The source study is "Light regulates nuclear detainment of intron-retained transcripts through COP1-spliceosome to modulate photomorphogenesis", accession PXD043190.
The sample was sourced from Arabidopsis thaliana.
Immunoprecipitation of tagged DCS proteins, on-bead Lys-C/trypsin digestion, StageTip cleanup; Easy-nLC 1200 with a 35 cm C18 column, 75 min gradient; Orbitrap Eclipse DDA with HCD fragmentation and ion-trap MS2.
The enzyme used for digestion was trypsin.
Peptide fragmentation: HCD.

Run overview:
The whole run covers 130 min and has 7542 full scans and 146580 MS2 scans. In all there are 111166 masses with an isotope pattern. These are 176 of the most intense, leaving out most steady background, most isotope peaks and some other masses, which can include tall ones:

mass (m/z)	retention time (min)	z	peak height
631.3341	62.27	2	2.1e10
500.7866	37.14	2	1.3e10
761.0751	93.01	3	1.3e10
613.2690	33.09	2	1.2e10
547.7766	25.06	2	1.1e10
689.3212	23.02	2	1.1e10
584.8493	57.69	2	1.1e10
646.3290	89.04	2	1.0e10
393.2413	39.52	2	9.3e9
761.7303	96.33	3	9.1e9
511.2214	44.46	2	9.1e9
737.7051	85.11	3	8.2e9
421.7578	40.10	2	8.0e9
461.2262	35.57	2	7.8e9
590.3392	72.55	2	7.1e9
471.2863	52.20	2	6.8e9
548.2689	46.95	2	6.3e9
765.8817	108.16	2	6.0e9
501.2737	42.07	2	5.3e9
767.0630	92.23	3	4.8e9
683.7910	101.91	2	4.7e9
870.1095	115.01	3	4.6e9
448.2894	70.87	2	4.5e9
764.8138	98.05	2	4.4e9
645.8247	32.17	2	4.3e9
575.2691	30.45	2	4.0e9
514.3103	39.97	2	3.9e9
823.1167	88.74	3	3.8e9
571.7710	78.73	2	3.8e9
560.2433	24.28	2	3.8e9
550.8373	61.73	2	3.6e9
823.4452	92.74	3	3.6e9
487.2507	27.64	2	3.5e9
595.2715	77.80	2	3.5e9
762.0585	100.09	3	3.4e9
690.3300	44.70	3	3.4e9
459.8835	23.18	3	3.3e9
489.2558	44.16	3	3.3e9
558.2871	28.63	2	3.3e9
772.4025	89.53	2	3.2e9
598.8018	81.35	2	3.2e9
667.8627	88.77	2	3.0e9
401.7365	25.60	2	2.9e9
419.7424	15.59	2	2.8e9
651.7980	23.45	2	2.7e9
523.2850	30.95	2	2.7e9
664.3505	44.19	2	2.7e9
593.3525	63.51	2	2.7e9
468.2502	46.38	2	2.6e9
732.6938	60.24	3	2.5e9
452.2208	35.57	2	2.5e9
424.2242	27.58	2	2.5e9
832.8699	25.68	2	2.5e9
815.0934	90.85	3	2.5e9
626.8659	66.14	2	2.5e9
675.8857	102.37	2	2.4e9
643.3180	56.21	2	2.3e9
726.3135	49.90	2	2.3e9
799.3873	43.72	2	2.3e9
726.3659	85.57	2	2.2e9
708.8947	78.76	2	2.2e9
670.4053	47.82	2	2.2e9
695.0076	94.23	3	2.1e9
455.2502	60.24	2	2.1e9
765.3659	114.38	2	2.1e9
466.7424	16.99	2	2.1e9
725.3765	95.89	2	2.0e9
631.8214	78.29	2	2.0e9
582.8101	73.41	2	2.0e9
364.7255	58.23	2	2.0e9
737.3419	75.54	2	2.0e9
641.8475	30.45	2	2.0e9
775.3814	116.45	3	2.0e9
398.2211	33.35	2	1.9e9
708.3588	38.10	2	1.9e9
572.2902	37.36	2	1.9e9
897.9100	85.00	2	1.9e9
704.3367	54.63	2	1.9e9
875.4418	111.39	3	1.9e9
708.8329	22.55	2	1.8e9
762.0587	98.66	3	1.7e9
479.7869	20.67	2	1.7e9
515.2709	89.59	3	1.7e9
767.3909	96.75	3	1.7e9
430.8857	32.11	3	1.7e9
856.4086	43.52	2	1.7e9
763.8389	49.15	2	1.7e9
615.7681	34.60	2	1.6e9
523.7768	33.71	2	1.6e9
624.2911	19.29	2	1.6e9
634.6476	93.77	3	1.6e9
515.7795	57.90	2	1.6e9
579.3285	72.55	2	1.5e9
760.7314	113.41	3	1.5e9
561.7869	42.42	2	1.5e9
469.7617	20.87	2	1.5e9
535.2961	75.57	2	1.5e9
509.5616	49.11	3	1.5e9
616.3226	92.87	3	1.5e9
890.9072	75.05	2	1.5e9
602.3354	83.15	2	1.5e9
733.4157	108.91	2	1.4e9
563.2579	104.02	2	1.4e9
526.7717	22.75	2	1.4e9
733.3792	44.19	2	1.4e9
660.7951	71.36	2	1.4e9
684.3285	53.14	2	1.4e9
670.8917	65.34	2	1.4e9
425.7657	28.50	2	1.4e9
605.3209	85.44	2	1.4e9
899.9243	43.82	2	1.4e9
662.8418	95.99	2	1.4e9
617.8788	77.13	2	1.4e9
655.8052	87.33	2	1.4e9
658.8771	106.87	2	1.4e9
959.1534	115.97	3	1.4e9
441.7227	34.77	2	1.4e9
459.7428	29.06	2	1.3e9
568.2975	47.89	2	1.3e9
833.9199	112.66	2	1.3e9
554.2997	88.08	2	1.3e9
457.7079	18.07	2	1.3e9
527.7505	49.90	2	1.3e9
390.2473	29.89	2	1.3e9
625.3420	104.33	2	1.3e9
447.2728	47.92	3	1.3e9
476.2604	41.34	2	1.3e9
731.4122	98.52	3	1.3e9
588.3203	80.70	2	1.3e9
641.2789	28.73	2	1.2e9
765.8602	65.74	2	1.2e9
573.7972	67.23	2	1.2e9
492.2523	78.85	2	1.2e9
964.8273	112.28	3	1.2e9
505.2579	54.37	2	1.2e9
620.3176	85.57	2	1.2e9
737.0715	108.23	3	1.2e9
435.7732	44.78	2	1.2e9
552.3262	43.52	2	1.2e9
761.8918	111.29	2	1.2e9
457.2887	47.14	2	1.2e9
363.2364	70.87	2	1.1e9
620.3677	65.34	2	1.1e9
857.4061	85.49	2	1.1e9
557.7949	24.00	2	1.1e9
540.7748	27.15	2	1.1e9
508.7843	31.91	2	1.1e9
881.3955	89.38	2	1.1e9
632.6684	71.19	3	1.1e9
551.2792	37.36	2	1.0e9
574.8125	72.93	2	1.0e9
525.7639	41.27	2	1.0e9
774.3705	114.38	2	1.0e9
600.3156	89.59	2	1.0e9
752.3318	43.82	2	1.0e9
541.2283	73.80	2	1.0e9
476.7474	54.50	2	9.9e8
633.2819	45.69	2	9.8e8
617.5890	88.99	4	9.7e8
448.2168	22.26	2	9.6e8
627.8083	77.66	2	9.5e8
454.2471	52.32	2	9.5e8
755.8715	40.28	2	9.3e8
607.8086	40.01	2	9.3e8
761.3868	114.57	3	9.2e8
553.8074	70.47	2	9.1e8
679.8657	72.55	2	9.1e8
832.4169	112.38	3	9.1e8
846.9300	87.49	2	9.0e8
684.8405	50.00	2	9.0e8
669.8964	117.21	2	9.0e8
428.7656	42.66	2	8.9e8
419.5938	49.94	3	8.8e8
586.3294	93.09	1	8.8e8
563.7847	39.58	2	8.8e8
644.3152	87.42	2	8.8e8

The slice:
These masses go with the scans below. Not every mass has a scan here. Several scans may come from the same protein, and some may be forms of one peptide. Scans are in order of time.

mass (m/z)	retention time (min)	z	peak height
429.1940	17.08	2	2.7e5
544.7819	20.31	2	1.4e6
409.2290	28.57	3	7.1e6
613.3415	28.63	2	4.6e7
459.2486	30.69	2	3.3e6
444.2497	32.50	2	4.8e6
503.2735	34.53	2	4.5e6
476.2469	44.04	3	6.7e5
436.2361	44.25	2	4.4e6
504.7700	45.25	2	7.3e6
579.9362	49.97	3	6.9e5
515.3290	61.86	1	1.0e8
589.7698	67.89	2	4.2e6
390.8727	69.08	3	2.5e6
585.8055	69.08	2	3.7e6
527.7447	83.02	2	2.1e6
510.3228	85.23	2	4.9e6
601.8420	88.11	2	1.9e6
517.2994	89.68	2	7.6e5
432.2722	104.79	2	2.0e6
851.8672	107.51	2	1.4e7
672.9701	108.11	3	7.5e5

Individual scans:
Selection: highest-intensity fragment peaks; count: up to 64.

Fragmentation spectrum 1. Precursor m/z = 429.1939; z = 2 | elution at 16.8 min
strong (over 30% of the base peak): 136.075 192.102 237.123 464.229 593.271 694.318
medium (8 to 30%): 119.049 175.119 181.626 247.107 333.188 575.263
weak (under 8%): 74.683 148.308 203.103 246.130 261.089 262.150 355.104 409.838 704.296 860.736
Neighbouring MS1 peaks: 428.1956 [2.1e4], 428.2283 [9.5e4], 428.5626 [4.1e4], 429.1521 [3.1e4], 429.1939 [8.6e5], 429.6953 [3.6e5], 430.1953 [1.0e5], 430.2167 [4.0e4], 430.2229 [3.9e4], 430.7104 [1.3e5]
Likeliest peptide: YTEMASR
Confidence in the match: very strong, 99%
Ions assigned:
- 175.119: y1
- 262.150: y2
- 333.188: y3
- 464.229: y4
- 593.271: y5
- 694.318: y6
- 575.263: y5-H2O
- 247.107: b2-H2O
- 237.123: a2
- 261.089: int EM
- 136.075: imm(Y)

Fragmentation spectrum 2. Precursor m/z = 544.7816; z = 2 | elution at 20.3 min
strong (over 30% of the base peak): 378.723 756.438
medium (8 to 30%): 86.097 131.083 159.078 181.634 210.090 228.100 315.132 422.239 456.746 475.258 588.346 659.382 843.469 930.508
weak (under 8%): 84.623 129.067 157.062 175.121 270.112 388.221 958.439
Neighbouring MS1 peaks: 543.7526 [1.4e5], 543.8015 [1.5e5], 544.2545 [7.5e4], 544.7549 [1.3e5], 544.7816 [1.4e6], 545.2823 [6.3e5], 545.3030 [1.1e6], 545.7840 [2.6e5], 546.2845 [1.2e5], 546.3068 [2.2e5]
Likeliest peptide: ASSSPALSSGPK
Confidence in the match: very strong, 99%
Ions assigned:
- 388.221: y4
- 475.258: y5
- 588.346: y6
- 659.382: y7
- 756.438: y8
- 378.723: y8 2+
- 843.469: y9
- 422.239: y9 2+
- 930.508: y10
- 159.078: b2
- 456.746: y10-H2O 2+
- 228.100: b3-H2O
- 315.132: b4-H2O
- 131.083: a2
- 86.097: imm(L/I)

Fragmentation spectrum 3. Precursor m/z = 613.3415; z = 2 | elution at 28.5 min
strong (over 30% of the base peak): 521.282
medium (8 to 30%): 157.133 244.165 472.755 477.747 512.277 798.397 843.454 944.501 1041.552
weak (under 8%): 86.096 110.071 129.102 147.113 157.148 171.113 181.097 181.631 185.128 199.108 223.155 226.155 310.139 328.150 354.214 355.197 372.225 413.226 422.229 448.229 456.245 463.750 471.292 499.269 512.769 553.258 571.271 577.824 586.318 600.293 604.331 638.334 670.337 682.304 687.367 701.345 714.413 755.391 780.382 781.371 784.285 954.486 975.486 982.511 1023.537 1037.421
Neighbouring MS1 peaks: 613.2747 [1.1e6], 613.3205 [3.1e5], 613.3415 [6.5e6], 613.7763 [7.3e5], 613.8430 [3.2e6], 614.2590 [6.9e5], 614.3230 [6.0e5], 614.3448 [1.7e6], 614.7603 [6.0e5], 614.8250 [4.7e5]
Likeliest peptide: ALPTEKDVQPK
Confidence in the match: very strong, 99%
Ions assigned:
- 147.113: y1
- 244.165: y2
- 372.225: y3
- 471.292: y4
- 586.318: y5
- 714.413: y6
- 843.454: y7
- 422.229: y7 2+
- 944.501: y8
- 472.755: y8 2+
- 1041.552: y9
- 521.282: y9 2+
- 577.824: y10 2+
- 185.128: b2
- 512.277: b5
- 755.391: b7
- 982.511: b9
- 129.102: y1-H2O
- 226.155: y2-H2O
- 354.214: y3-H2O
- 355.197: y3-NH3
- 413.226: y7-H2O 2+
- 463.750: y8-H2O 2+
- 1023.537: y9-H2O
- 512.769: y9-NH3 2+
- 157.133: a2
- 604.331: prec-H2O 2+
- 171.113: int PT-CO
- 181.097: int PT-H2O
- 199.108: int PT
- 310.139: int PTE-H2O
- 328.150: int PTE
- 456.245: int PTEK
- 571.271: int PTEKD
- 670.337: int PTEKDV
- 86.096: imm(L/I)

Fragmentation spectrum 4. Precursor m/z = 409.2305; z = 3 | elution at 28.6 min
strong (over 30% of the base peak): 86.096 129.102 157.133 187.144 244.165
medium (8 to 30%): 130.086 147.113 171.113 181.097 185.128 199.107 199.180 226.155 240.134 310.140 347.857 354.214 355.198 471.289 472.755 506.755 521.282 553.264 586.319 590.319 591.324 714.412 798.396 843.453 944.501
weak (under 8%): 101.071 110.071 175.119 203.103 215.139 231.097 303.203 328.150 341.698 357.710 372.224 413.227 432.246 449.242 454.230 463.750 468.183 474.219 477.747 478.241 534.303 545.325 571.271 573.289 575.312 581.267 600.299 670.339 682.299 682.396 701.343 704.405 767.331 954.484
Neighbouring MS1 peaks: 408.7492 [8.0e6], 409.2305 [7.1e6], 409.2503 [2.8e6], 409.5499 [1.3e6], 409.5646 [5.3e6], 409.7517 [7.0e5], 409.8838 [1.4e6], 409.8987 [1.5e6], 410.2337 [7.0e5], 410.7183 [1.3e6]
Same neutral mass as scan 3, at another charge and at about the same time. Recurring here: scan 3's y3, y4, y5, y6, y7, y8, y8 2+ and y9 2+.
Likeliest peptide: ALPTEKDVQPK
Confidence in the match: very strong, 99%
Ions assigned:
- 147.113: y1
- 244.165: y2
- 372.224: y3
- 471.289: y4
- 586.319: y5
- 714.412: y6
- 357.710: y6 2+
- 843.453: y7
- 944.501: y8
- 472.755: y8 2+
- 521.282: y9 2+
- 347.857: y9 3+
- 185.128: b2
- 129.102: y1-H2O
- 130.086: y1-NH3
- 226.155: y2-H2O
- 354.214: y3-H2O
- 355.198: y3-NH3
- 413.227: y7-H2O 2+
- 463.750: y8-H2O 2+
- 157.133: a2
- 171.113: int PT-CO
- 181.097: int PT-H2O
- 199.107: int PT
- 203.103: int TE-CO
- 231.097: int TE
- 310.140: int PTE-H2O
- 328.150: int PTE
- 474.219: int TEKD
- 571.271: int PTEKD
- 670.339: int PTEKDV
- 86.096: imm(L/I)
- 101.071: imm(Q)

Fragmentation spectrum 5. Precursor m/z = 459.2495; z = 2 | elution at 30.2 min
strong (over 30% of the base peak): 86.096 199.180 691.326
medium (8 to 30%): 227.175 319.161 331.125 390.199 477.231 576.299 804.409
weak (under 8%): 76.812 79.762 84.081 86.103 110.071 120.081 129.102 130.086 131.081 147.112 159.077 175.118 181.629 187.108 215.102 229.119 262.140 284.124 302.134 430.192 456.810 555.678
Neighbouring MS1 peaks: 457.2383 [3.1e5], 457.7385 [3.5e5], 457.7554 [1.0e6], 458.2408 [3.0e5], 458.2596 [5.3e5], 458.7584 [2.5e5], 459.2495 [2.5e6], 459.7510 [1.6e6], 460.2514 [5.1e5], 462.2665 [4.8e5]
Likeliest peptide: IIDVSAGDK
Confidence in the match: very strong, 99%
Ions assigned:
- 147.112: y1
- 262.140: y2
- 319.161: y3
- 390.199: y4
- 477.231: y5
- 576.299: y6
- 691.326: y7
- 804.409: y8
- 227.175: b2
- 129.102: y1-H2O
- 130.086: y1-NH3
- 302.134: y3-NH3
- 199.180: a2
- 131.081: int SA-CO
- 159.077: int SA
- 187.108: int VS
- 215.102: int DV
- 229.119: int ID
- 331.125: int SAGD
- 84.081: imm(K-NH3)
- 86.096: imm(L/I)

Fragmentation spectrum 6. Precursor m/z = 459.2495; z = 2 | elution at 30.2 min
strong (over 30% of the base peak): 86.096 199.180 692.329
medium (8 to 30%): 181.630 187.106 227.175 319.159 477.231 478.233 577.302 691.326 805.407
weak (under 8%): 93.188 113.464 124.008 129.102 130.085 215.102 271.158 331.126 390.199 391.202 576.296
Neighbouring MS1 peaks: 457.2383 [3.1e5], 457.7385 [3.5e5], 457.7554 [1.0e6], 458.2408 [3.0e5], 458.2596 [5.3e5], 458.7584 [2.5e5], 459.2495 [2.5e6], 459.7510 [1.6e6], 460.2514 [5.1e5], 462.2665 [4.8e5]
Same precursor as scan 5 and at about the same time. Recurring here: that scan's b2, y3, y4, y5, y6 and y7.
Likeliest peptide: IIDVSAGDK
Confidence in the match: very strong, 99%
Ions assigned:
- 319.159: y3
- 390.199: y4
- 477.231: y5
- 576.296: y6
- 691.326: y7
- 227.175: b2
- 129.102: y1-H2O
- 130.085: y1-NH3
- 199.180: a2
- 187.106: int VS
- 215.102: int DV
- 331.126: int SAGD
- 86.096: imm(L/I)

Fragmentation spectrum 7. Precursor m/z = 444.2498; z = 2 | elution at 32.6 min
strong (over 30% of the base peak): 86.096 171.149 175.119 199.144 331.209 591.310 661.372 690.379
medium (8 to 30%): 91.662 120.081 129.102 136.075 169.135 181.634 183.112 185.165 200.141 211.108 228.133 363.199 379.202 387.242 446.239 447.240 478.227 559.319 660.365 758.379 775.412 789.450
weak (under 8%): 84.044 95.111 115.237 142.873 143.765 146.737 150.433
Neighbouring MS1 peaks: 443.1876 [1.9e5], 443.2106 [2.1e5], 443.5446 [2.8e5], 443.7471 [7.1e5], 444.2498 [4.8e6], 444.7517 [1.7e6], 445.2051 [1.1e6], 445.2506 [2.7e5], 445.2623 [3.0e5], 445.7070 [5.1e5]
Likeliest peptide: LNTLDGVR
Confidence in the match: strong, 85%
Other candidates: INTLDGVR [very weak, 15%]
Ions assigned under the best match:
- 175.119: y1
- 331.209: y3
- 446.239: y4
- 559.319: y5
- 660.365: y6
- 228.133: b2
- 379.202: y7-NH3 2+
- 211.108: b2-NH3
- 200.141: a2
- 86.096: imm(L/I)

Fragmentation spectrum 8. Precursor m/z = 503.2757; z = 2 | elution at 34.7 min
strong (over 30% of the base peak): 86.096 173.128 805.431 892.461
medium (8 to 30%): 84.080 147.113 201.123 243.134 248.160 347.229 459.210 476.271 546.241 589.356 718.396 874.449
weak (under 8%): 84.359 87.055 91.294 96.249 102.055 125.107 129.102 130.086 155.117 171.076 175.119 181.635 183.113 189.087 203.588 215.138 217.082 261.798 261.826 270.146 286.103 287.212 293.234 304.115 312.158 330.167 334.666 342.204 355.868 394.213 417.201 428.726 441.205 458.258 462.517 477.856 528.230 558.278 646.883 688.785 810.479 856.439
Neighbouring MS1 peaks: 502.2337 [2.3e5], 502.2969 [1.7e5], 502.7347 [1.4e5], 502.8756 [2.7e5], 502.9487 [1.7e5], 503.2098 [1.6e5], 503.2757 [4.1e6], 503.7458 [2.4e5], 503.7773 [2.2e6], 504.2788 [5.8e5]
Likeliest peptide: LSSEIEVTK
Confidence in the match: very strong, 99%
Ions assigned:
- 147.113: y1
- 248.160: y2
- 347.229: y3
- 476.271: y4
- 589.356: y5
- 718.396: y6
- 805.431: y7
- 892.461: y8
- 201.123: b2
- 417.201: b4
- 129.102: y1-H2O
- 130.086: y1-NH3
- 458.258: y4-H2O
- 394.213: y7-H2O 2+
- 874.449: y8-H2O
- 183.113: b2-H2O
- 270.146: b3-H2O
- 173.128: a2
- 189.087: int SE-CO
- 215.138: int EI-CO
- 217.082: int SE
- 243.134: int EI
- 286.103: int SSE-H2O
- 304.115: int SSE
- 312.158: int SEI-H2O
- 330.167: int SEI
- 342.204: int IEV
- 459.210: int SEIE
- 84.080: imm(K-NH3)
- 86.096: imm(L/I)
- 102.055: imm(E)

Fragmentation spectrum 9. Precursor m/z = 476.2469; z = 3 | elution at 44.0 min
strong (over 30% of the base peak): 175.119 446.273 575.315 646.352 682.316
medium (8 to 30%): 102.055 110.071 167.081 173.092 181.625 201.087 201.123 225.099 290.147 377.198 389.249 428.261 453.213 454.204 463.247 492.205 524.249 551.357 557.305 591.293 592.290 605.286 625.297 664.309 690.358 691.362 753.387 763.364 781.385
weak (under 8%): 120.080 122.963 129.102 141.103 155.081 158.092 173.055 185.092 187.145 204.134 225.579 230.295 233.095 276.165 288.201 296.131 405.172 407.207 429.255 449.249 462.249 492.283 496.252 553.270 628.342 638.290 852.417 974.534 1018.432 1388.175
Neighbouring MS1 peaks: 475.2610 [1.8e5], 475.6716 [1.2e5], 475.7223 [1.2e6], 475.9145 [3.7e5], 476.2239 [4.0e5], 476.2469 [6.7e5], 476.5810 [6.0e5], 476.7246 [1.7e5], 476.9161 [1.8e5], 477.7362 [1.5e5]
Likeliest peptide: DISHATGVAEGTIR
Confidence in the match: very strong, 99%
Ions assigned:
- 175.119: y1
- 288.201: y2
- 389.249: y3
- 446.273: y4
- 575.315: y5
- 646.352: y6
- 974.534: y10
- 453.213: b4
- 524.249: b5
- 625.297: b6
- 682.316: b7
- 781.385: b8
- 852.417: b9
- 158.092: y1-NH3
- 428.261: y4-H2O
- 557.305: y5-H2O
- 628.342: y6-H2O
- 591.293: y12-NH3 2+
- 664.309: b7-H2O
- 763.364: b8-H2O
- 201.123: a2
- 496.252: a5
- 753.387: a8
- 155.081: int AT-H2O
- 173.092: int AT
- 201.087: int AE
- 225.099: int SH
- 102.055: imm(E)
- 110.071: imm(H)

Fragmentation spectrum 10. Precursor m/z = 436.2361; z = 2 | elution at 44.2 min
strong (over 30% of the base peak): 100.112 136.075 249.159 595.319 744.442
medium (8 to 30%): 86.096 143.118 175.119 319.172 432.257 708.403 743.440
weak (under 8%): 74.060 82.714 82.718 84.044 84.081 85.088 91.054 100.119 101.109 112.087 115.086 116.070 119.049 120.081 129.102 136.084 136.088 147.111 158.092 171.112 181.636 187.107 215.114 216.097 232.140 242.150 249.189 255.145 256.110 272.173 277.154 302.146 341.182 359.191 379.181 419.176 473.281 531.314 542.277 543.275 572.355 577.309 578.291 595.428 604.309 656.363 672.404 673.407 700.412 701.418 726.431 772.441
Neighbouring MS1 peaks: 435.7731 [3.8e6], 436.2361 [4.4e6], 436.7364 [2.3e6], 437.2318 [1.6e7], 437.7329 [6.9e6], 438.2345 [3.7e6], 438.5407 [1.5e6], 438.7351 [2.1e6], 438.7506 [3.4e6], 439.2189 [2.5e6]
Likeliest peptide: YLYLSGR
Confidence in the match: very strong, 98%
Ions assigned:
- 175.119: y1
- 232.140: y2
- 319.172: y3
- 432.257: y4
- 595.319: y5
- 708.403: y6
- 277.154: b2
- 158.092: y1-NH3
- 215.114: y2-NH3
- 302.146: y3-NH3
- 577.309: y5-H2O
- 578.291: y5-NH3
- 249.159: a2
- 86.096: imm(L/I)
- 112.087: imm(R-NH3)
- 136.075: imm(Y)

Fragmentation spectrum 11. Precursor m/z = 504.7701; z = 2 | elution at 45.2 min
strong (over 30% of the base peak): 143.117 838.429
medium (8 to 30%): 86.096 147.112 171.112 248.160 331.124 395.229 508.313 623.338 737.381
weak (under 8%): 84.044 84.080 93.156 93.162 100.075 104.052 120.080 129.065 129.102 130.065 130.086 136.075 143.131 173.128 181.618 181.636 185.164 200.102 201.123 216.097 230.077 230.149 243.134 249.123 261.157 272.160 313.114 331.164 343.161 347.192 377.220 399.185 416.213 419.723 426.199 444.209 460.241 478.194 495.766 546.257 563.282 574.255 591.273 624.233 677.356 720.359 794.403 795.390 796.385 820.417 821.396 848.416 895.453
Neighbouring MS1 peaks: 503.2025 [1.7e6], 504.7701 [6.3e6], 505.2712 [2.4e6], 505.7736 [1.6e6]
Likeliest peptide: AVTNDIFTK
Confidence in the match: very strong, 99%
Ions assigned:
- 147.112: y1
- 248.160: y2
- 395.229: y3
- 508.313: y4
- 623.338: y5
- 737.381: y6
- 838.429: y7
- 419.723: y7 2+
- 171.112: b2
- 272.160: b3
- 129.102: y1-H2O
- 130.086: y1-NH3
- 230.149: y2-H2O
- 377.220: y3-H2O
- 720.359: y6-NH3
- 820.417: y7-H2O
- 821.396: y7-NH3
- 143.117: a2
- 495.766: prec-H2O 2+
- 173.128: int VT-CO
- 201.123: int VT
- 216.097: int TN
- 230.077: int ND
- 249.123: int FT
- 261.157: int IF
- 313.114: int TND-H2O
- 331.124: int TND
- 343.161: int NDI
- 444.209: int TNDI
- 84.080: imm(K-NH3)
- 86.096: imm(L/I)
- 120.080: imm(F)

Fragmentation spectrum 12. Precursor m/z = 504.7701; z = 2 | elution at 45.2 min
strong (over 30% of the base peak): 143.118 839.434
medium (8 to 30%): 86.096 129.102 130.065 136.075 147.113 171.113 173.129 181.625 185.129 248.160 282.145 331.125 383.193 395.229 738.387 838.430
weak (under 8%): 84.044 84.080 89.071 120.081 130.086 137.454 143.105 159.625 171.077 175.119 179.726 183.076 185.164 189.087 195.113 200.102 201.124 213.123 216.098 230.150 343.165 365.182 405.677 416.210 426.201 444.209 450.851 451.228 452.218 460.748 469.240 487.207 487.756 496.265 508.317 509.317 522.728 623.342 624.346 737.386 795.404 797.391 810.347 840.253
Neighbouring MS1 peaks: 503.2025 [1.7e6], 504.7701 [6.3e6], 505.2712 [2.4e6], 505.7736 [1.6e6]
Same precursor as scan 11 and at about the same time. Shared peaks include scan 11's b2, y1, y2, y3, y4, y5, y6 and y7.
Likeliest peptide: AVTNDIFTK
Confidence in the match: very strong, 99%
Ions assigned:
- 147.113: y1
- 248.160: y2
- 395.229: y3
- 508.317: y4
- 623.342: y5
- 737.386: y6
- 838.430: y7
- 171.113: b2
- 129.102: y1-H2O
- 130.086: y1-NH3
- 230.150: y2-H2O
- 143.118: a2
- 173.129: int VT-CO
- 201.124: int VT
- 216.098: int TN
- 331.125: int TND
- 444.209: int TNDI
- 84.080: imm(K-NH3)
- 86.096: imm(L/I)
- 120.081: imm(F)

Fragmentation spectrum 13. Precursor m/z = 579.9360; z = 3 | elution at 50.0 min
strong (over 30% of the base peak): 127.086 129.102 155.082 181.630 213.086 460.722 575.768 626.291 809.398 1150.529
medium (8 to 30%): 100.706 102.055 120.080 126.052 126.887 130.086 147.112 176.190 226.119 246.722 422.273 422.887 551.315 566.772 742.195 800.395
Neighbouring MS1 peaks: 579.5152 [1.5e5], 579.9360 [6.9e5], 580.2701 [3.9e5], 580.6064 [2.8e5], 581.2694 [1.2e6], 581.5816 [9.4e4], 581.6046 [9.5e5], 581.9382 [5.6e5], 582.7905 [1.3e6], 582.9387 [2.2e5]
Likeliest peptide: GPANFTPDEEEEFKK
Confidence in the match: very strong, 99%
Ions assigned:
- 147.112: y1
- 422.273: y3
- 551.315: y4
- 809.398: y6
- 1150.529: y9
- 575.768: y9 2+
- 626.291: y10 2+
- 155.082: b2
- 226.119: b3
- 129.102: y1-H2O
- 130.086: y1-NH3
- 460.722: y7-H2O 2+
- 127.086: a2
- 213.086: int PD
- 102.055: imm(E)
- 120.080: imm(F)

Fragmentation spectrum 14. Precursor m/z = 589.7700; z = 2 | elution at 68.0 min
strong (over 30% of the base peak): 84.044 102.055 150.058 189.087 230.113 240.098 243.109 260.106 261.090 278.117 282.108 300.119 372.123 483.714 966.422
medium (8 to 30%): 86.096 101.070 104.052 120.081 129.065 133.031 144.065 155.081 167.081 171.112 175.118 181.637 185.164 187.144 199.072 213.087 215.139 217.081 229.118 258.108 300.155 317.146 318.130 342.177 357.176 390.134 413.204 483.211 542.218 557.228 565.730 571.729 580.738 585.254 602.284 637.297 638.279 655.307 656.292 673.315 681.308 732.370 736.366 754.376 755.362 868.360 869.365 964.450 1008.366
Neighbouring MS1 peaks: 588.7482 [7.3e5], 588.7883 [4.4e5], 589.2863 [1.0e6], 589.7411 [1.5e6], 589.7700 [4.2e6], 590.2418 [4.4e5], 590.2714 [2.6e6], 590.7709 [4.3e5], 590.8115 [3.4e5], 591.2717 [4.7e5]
Likeliest peptide: DTTLNGAVEQM
Confidence in the match: very strong, 99%
Ions assigned:
- 150.058: y1
- 278.117: y2
- 217.081: b2
- 318.130: b3
- 673.315: b7
- 260.106: y2-H2O
- 261.090: y2-NH3
- 390.134: y3-NH3
- 199.072: b2-H2O
- 300.119: b3-H2O
- 413.204: b4-H2O
- 585.254: b6-NH3
- 655.307: b7-H2O
- 656.292: b7-NH3
- 754.376: b8-H2O
- 755.362: b8-NH3
- 189.087: a2
- 243.109: int NGA
- 300.155: int AVE
- 342.177: int NGAV
- 357.176: int VEQ
- 84.044: imm(E-H2O)
- 86.096: imm(L/I)
- 101.070: imm(Q)
- 102.055: imm(E)
- 104.052: imm(M)

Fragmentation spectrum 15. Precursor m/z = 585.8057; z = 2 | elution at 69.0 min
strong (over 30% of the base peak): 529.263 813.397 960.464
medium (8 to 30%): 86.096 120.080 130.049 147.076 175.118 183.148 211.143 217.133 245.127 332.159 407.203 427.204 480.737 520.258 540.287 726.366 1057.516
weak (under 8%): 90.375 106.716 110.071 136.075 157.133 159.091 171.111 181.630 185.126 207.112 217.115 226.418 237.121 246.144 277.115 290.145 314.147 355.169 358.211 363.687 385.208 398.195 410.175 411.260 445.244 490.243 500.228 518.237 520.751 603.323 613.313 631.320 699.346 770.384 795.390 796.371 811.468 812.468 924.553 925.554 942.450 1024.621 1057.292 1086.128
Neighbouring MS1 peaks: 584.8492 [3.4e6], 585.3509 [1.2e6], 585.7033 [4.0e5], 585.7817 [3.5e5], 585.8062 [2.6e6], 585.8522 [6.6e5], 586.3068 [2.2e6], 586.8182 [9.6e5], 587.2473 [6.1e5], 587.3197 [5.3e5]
Likeliest peptide: IPFSWIHDR
Confidence in the match: very strong, 99%
Ions assigned:
- 175.118: y1
- 290.145: y2
- 427.204: y3
- 540.287: y4
- 726.366: y5
- 363.687: y5 2+
- 813.397: y6
- 407.203: y6 2+
- 960.464: y7
- 480.737: y7 2+
- 1057.516: y8
- 529.263: y8 2+
- 211.143: b2
- 358.211: b3
- 445.244: b4
- 631.320: b5
- 410.175: y3-NH3
- 355.169: y5-NH3 2+
- 795.390: y6-H2O
- 796.371: y6-NH3
- 398.195: y6-H2O 2+
- 942.450: y7-H2O
- 520.258: y8-H2O 2+
- 520.751: y8-NH3 2+
- 613.313: b5-H2O
- 183.148: a2
- 603.323: a5
- 217.133: int PF-CO
- 245.127: int PF
- 314.147: int PFS-H2O
- 332.159: int PFS
- 518.237: int PFSW
- 86.096: imm(L/I)
- 110.071: imm(H)
- 120.080: imm(F)
- 159.091: imm(W)

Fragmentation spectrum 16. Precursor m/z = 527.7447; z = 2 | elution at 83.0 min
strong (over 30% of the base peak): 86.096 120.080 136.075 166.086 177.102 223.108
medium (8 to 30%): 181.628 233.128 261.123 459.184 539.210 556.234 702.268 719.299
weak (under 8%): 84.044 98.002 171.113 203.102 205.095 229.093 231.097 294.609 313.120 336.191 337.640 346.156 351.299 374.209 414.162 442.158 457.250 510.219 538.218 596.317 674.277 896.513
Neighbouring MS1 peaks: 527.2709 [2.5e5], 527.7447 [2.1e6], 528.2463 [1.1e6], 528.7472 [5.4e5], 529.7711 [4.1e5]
Likeliest peptide: TENNPYLGF
Confidence in the match: very strong, 99%
Ions assigned:
- 166.086: y1
- 223.108: y2
- 336.191: y3
- 231.097: b2
- 459.184: b4
- 556.234: b5
- 719.299: b6
- 442.158: b4-NH3
- 539.210: b5-NH3
- 702.268: b6-NH3
- 203.102: a2
- 171.113: int LG
- 229.093: int NN
- 233.128: int PY-CO
- 261.123: int PY
- 374.209: int PYL
- 84.044: imm(E-H2O)
- 86.096: imm(L/I)
- 120.080: imm(F)
- 136.075: imm(Y)

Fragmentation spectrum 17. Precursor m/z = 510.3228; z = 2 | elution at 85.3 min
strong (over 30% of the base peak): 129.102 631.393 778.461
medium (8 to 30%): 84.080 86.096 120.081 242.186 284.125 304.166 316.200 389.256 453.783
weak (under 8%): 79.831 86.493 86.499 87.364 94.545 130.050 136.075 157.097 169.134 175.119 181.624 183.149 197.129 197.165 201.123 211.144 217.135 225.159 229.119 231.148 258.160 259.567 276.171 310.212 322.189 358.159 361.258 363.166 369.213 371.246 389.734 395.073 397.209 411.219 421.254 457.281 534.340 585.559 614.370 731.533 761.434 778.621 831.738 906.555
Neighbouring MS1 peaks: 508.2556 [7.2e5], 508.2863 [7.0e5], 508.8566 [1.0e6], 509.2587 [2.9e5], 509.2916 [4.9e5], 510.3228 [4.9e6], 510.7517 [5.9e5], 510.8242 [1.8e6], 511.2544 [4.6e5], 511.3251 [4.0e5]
Likeliest peptide: IKFPLVFR
Confidence in the match: very strong, 99%
Ions assigned:
- 175.119: y1
- 322.189: y2
- 421.254: y3
- 534.340: y4
- 631.393: y5
- 316.200: y5 2+
- 778.461: y6
- 389.734: y6 2+
- 906.555: y7
- 453.783: y7 2+
- 242.186: b2
- 389.256: b3
- 614.370: y5-NH3
- 761.434: y6-NH3
- 225.159: b2-NH3
- 371.246: b3-H2O
- 361.258: a3
- 183.149: int PL-CO
- 211.144: int PL
- 276.171: int KF
- 310.212: int PLV
- 457.281: int FPLV
- 84.080: imm(K-NH3)
- 86.096: imm(L/I)
- 120.081: imm(F)

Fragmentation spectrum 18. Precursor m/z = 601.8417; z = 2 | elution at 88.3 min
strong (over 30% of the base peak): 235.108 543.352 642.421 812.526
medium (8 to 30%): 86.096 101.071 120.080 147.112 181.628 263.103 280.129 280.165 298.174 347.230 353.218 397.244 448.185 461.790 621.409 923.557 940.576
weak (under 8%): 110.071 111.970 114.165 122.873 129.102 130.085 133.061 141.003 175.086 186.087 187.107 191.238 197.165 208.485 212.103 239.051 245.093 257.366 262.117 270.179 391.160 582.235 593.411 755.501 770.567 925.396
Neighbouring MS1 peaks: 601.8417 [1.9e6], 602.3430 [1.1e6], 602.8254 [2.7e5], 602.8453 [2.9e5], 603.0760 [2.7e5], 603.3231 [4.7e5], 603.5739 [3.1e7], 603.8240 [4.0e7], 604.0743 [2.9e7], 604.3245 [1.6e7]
Likeliest peptide: DFQGLVPVTVK
Confidence in the match: very strong, 99%
Ions assigned:
- 147.112: y1
- 347.230: y3
- 543.352: y5
- 642.421: y6
- 755.501: y7
- 812.526: y8
- 940.576: y9
- 263.103: b2
- 391.160: b3
- 448.185: b4
- 129.102: y1-H2O
- 130.085: y1-NH3
- 923.557: y9-NH3
- 461.790: y9-H2O 2+
- 245.093: b2-H2O
- 235.108: a2
- 186.087: int QG
- 280.165: int PVT-H2O
- 298.174: int PVT
- 397.244: int VPVT
- 86.096: imm(L/I)
- 101.071: imm(Q)
- 120.080: imm(F)

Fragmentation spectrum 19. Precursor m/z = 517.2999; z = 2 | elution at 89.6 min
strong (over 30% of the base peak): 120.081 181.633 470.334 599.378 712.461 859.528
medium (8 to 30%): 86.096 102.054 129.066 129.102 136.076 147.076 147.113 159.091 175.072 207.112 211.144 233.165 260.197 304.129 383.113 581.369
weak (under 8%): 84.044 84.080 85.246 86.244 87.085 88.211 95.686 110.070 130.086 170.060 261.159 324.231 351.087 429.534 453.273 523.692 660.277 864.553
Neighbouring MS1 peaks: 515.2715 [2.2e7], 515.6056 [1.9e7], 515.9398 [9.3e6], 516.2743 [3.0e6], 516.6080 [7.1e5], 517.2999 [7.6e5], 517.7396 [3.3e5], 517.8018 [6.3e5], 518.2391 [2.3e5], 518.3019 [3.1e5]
Likeliest peptide: SSFLEPLLK
Confidence in the match: very strong, 99%
Ions assigned:
- 147.113: y1
- 260.197: y2
- 470.334: y4
- 599.378: y5
- 712.461: y6
- 859.528: y7
- 175.072: b2
- 129.102: y1-H2O
- 130.086: y1-NH3
- 581.369: y5-H2O
- 304.129: b3-H2O
- 147.076: a2
- 211.144: int PL
- 233.165: int FL-CO
- 261.159: int FL
- 324.231: int PLL
- 453.273: int LEPL
- 84.044: imm(E-H2O)
- 84.080: imm(K-NH3)
- 86.096: imm(L/I)
- 102.054: imm(E)
- 120.081: imm(F)

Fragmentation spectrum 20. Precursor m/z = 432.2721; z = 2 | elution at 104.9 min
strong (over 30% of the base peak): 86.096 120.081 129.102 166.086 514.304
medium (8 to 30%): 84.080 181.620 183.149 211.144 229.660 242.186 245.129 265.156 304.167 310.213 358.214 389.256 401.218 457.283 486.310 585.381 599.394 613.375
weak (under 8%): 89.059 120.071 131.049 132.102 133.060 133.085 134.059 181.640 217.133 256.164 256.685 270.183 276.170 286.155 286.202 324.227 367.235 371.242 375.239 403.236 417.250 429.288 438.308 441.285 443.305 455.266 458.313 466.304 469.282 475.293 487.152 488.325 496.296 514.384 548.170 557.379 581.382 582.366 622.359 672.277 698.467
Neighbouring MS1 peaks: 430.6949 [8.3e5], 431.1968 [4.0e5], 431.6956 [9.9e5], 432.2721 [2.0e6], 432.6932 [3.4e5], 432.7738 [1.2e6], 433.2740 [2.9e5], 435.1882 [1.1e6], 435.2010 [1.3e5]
Against scan 17, the neutral mass is about 156.10 Da lighter. The peaks in common include scan 17's b2 and b3. Moved by the same mass: that scan's y2 to 166.086 (y1 here), y3 to 265.156 (y2 here), y5 to 475.293 (y4 here), y6 to 622.359 (y5 here).
Likeliest peptide: IKFPLVF
Confidence in the match: strong, 90%
Ions assigned:
- 166.086: y1
- 265.156: y2
- 475.293: y4
- 622.359: y5
- 242.186: b2
- 389.256: b3
- 486.310: b4
- 599.394: b5
- 698.467: b6
- 457.283: y4-H2O
- 371.242: b3-H2O
- 469.282: b4-NH3
- 581.382: b5-H2O
- 582.366: b5-NH3
- 458.313: a4
- 183.149: int PL-CO
- 211.144: int PL
- 217.133: int FP-CO
- 245.129: int FP
- 276.170: int KF
- 310.213: int PLV
- 358.214: int FPL
- 84.080: imm(K-NH3)
- 86.096: imm(L/I)
- 120.081: imm(F)

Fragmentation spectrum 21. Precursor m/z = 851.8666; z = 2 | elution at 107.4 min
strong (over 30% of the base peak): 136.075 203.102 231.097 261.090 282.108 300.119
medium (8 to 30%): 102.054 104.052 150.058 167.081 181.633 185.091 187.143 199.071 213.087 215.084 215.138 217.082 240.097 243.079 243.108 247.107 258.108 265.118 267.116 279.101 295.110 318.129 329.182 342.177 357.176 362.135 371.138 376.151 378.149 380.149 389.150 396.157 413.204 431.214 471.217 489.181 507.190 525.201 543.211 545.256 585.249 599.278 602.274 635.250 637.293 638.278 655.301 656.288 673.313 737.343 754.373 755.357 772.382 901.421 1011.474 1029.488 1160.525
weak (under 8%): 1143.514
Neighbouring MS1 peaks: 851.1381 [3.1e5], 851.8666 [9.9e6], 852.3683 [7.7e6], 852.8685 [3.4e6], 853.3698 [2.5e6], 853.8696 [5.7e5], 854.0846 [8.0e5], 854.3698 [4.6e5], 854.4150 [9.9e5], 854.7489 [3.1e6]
Compared with scan 14, this peptide measures about 524.19 Da heavier. Shared peaks include that scan's b2, b3, b7 and y1.
Likeliest peptide: DTTLNGAVEQMYTEM
Confidence in the match: very strong, 99%
Ions assigned:
- 150.058: y1
- 279.101: y2
- 380.149: y3
- 543.211: y4
- 217.082: b2
- 318.129: b3
- 431.214: b4
- 545.256: b5
- 602.274: b6
- 673.313: b7
- 772.382: b8
- 901.421: b9
- 1029.488: b10
- 1160.525: b11
- 261.090: y2-H2O
- 362.135: y3-H2O
- 525.201: y4-H2O
- 199.071: b2-H2O
- 300.119: b3-H2O
- 413.204: b4-H2O
- 585.249: b6-NH3
- 655.301: b7-H2O
- 656.288: b7-NH3
- 754.373: b8-H2O
- 755.357: b8-NH3
- 1011.474: b10-H2O
- 185.091: int TT-H2O
- 187.143: int TL-CO
- 203.102: int TT
- 213.087: int TE-H2O
- 215.138: int TL
- 231.097: int TE
- 240.097: int EQ-H2O
- 243.108: int NGA
- 247.107: int YT-H2O
- 258.108: int EQ
- 265.118: int YT
- 267.116: int MY-CO
- 295.110: int MY
- 329.182: int TLN
- 342.177: int NGAV
- 357.176: int VEQ
- 371.138: int EQM-H2O
- 378.149: int MYT-H2O
- 389.150: int EQM
- 396.157: int MYT
- 102.054: imm(E)
- 104.052: imm(M)
- 136.075: imm(Y)

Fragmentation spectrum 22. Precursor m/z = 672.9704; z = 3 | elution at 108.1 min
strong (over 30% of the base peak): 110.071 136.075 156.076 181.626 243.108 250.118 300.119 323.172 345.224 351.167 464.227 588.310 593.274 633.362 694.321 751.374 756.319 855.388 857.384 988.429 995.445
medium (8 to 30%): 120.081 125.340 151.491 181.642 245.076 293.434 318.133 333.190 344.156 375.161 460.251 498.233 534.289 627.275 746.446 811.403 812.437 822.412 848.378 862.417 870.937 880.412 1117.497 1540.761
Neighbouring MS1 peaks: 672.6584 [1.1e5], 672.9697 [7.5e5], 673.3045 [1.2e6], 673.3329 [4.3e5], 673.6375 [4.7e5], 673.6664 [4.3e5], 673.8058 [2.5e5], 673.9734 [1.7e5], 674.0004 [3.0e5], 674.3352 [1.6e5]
Compared with scan 21, this peptide measures about 314.17 Da heavier. The peaks in common include that scan's b3. Moved by the same mass: that scan's y1 to 464.227 (y4 here), y2 to 593.274 (y5 here), y3 to 694.321 (y6 here), y4 to 857.384 (y7 here).
Likeliest peptide: DTTLNGAVEQMYTEMASR
Confidence in the match: strong, 90%
Ions assigned:
- 333.190: y3
- 464.227: y4
- 593.274: y5
- 694.321: y6
- 857.384: y7
- 988.429: y8
- 318.133: b3
- 300.119: b3-H2O
- 243.108: int NGA
- 136.075: imm(Y)
Probable second peptide in the scan: NYPPPLEVIDEYGADAVR (3+), giving y3 345.224, y4 460.251, y6 588.310, y7 751.374, b7 811.403, y9 995.445

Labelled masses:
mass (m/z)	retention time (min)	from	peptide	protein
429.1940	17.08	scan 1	YTEMASR	Urease accessory protein G (A0A7G2EHD2) (or a close relative)
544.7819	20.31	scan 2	ASSSPALSSGPK	FAB2
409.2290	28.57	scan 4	ALPTEKDVQPK	Urease accessory protein G (A0A7G2EHD2)
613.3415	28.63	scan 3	ALPTEKDVQPK	Urease accessory protein G (A0A7G2EHD2)
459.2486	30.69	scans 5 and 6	IIDVSAGDK	Urease accessory protein G (A0A7G2EHD2)
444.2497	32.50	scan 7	LNTLDGVR	FAB2 (or a close relative)
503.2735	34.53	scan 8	LSSEIEVTK	CBSCBSPB4
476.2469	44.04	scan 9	DISHATGVAEGTIR	TFIIB1
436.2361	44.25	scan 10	YLYLSGR	FAB2 (or a close relative)
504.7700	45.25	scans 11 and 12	AVTNDIFTK	Urease accessory protein G (A0A7G2EHD2)
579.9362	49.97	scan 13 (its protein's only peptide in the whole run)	GPANFTPDEEEEFKK	MCM5 (rests on one peptide)
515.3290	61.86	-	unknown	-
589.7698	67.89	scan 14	DTTLNGAVEQM	Urease accessory protein G (A0A7G2EHD2) (or a close relative)
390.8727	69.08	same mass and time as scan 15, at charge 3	IPFSWIHDR	FAB2
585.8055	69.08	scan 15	IPFSWIHDR	FAB2
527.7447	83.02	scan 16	TENNPYLGF	FAB2 (or a close relative)
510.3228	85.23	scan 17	IKFPLVFR	Urease accessory protein G (A0A7G2EHD2) (or a close relative)
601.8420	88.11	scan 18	DFQGLVPVTVK	RPA2A
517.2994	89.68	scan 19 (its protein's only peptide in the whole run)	SSFLEPLLK	POLA3 (rests on one peptide)
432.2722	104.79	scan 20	IKFPLVF	Urease accessory protein G (A0A7G2EHD2) (or a close relative)
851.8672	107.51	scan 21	DTTLNGAVEQMYTEM	Urease accessory protein G (A0A7G2EHD2) (or a close relative)
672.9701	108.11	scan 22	DTTLNGAVEQMYTEMASR	Urease accessory protein G (A0A7G2EHD2) (or a close relative)

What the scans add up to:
- Scans 1, 3, 4, 5, 6, 11, 12, 14, 17, 20, 21 and 22: 9 peptides of Urease accessory protein G (AT9943_LOCUS8474, A0A7G2EHD2). These scans cover residues 15-25, 98-115, 149-156, 265-273 and 350-358 of its 435 residues. 6 of the peptides could also come from a close relative.
- Scans 2, 7, 10, 15 and 16: 5 peptides of Stearoyl-[acyl-carrier-protein] 9-desaturase 7, chloroplastic (FAB2, O22832). These scans cover residues 36-47, 153-160, 191-197, 219-227 and 389-397 of its 401 residues. 3 of the peptides could also come from a close relative.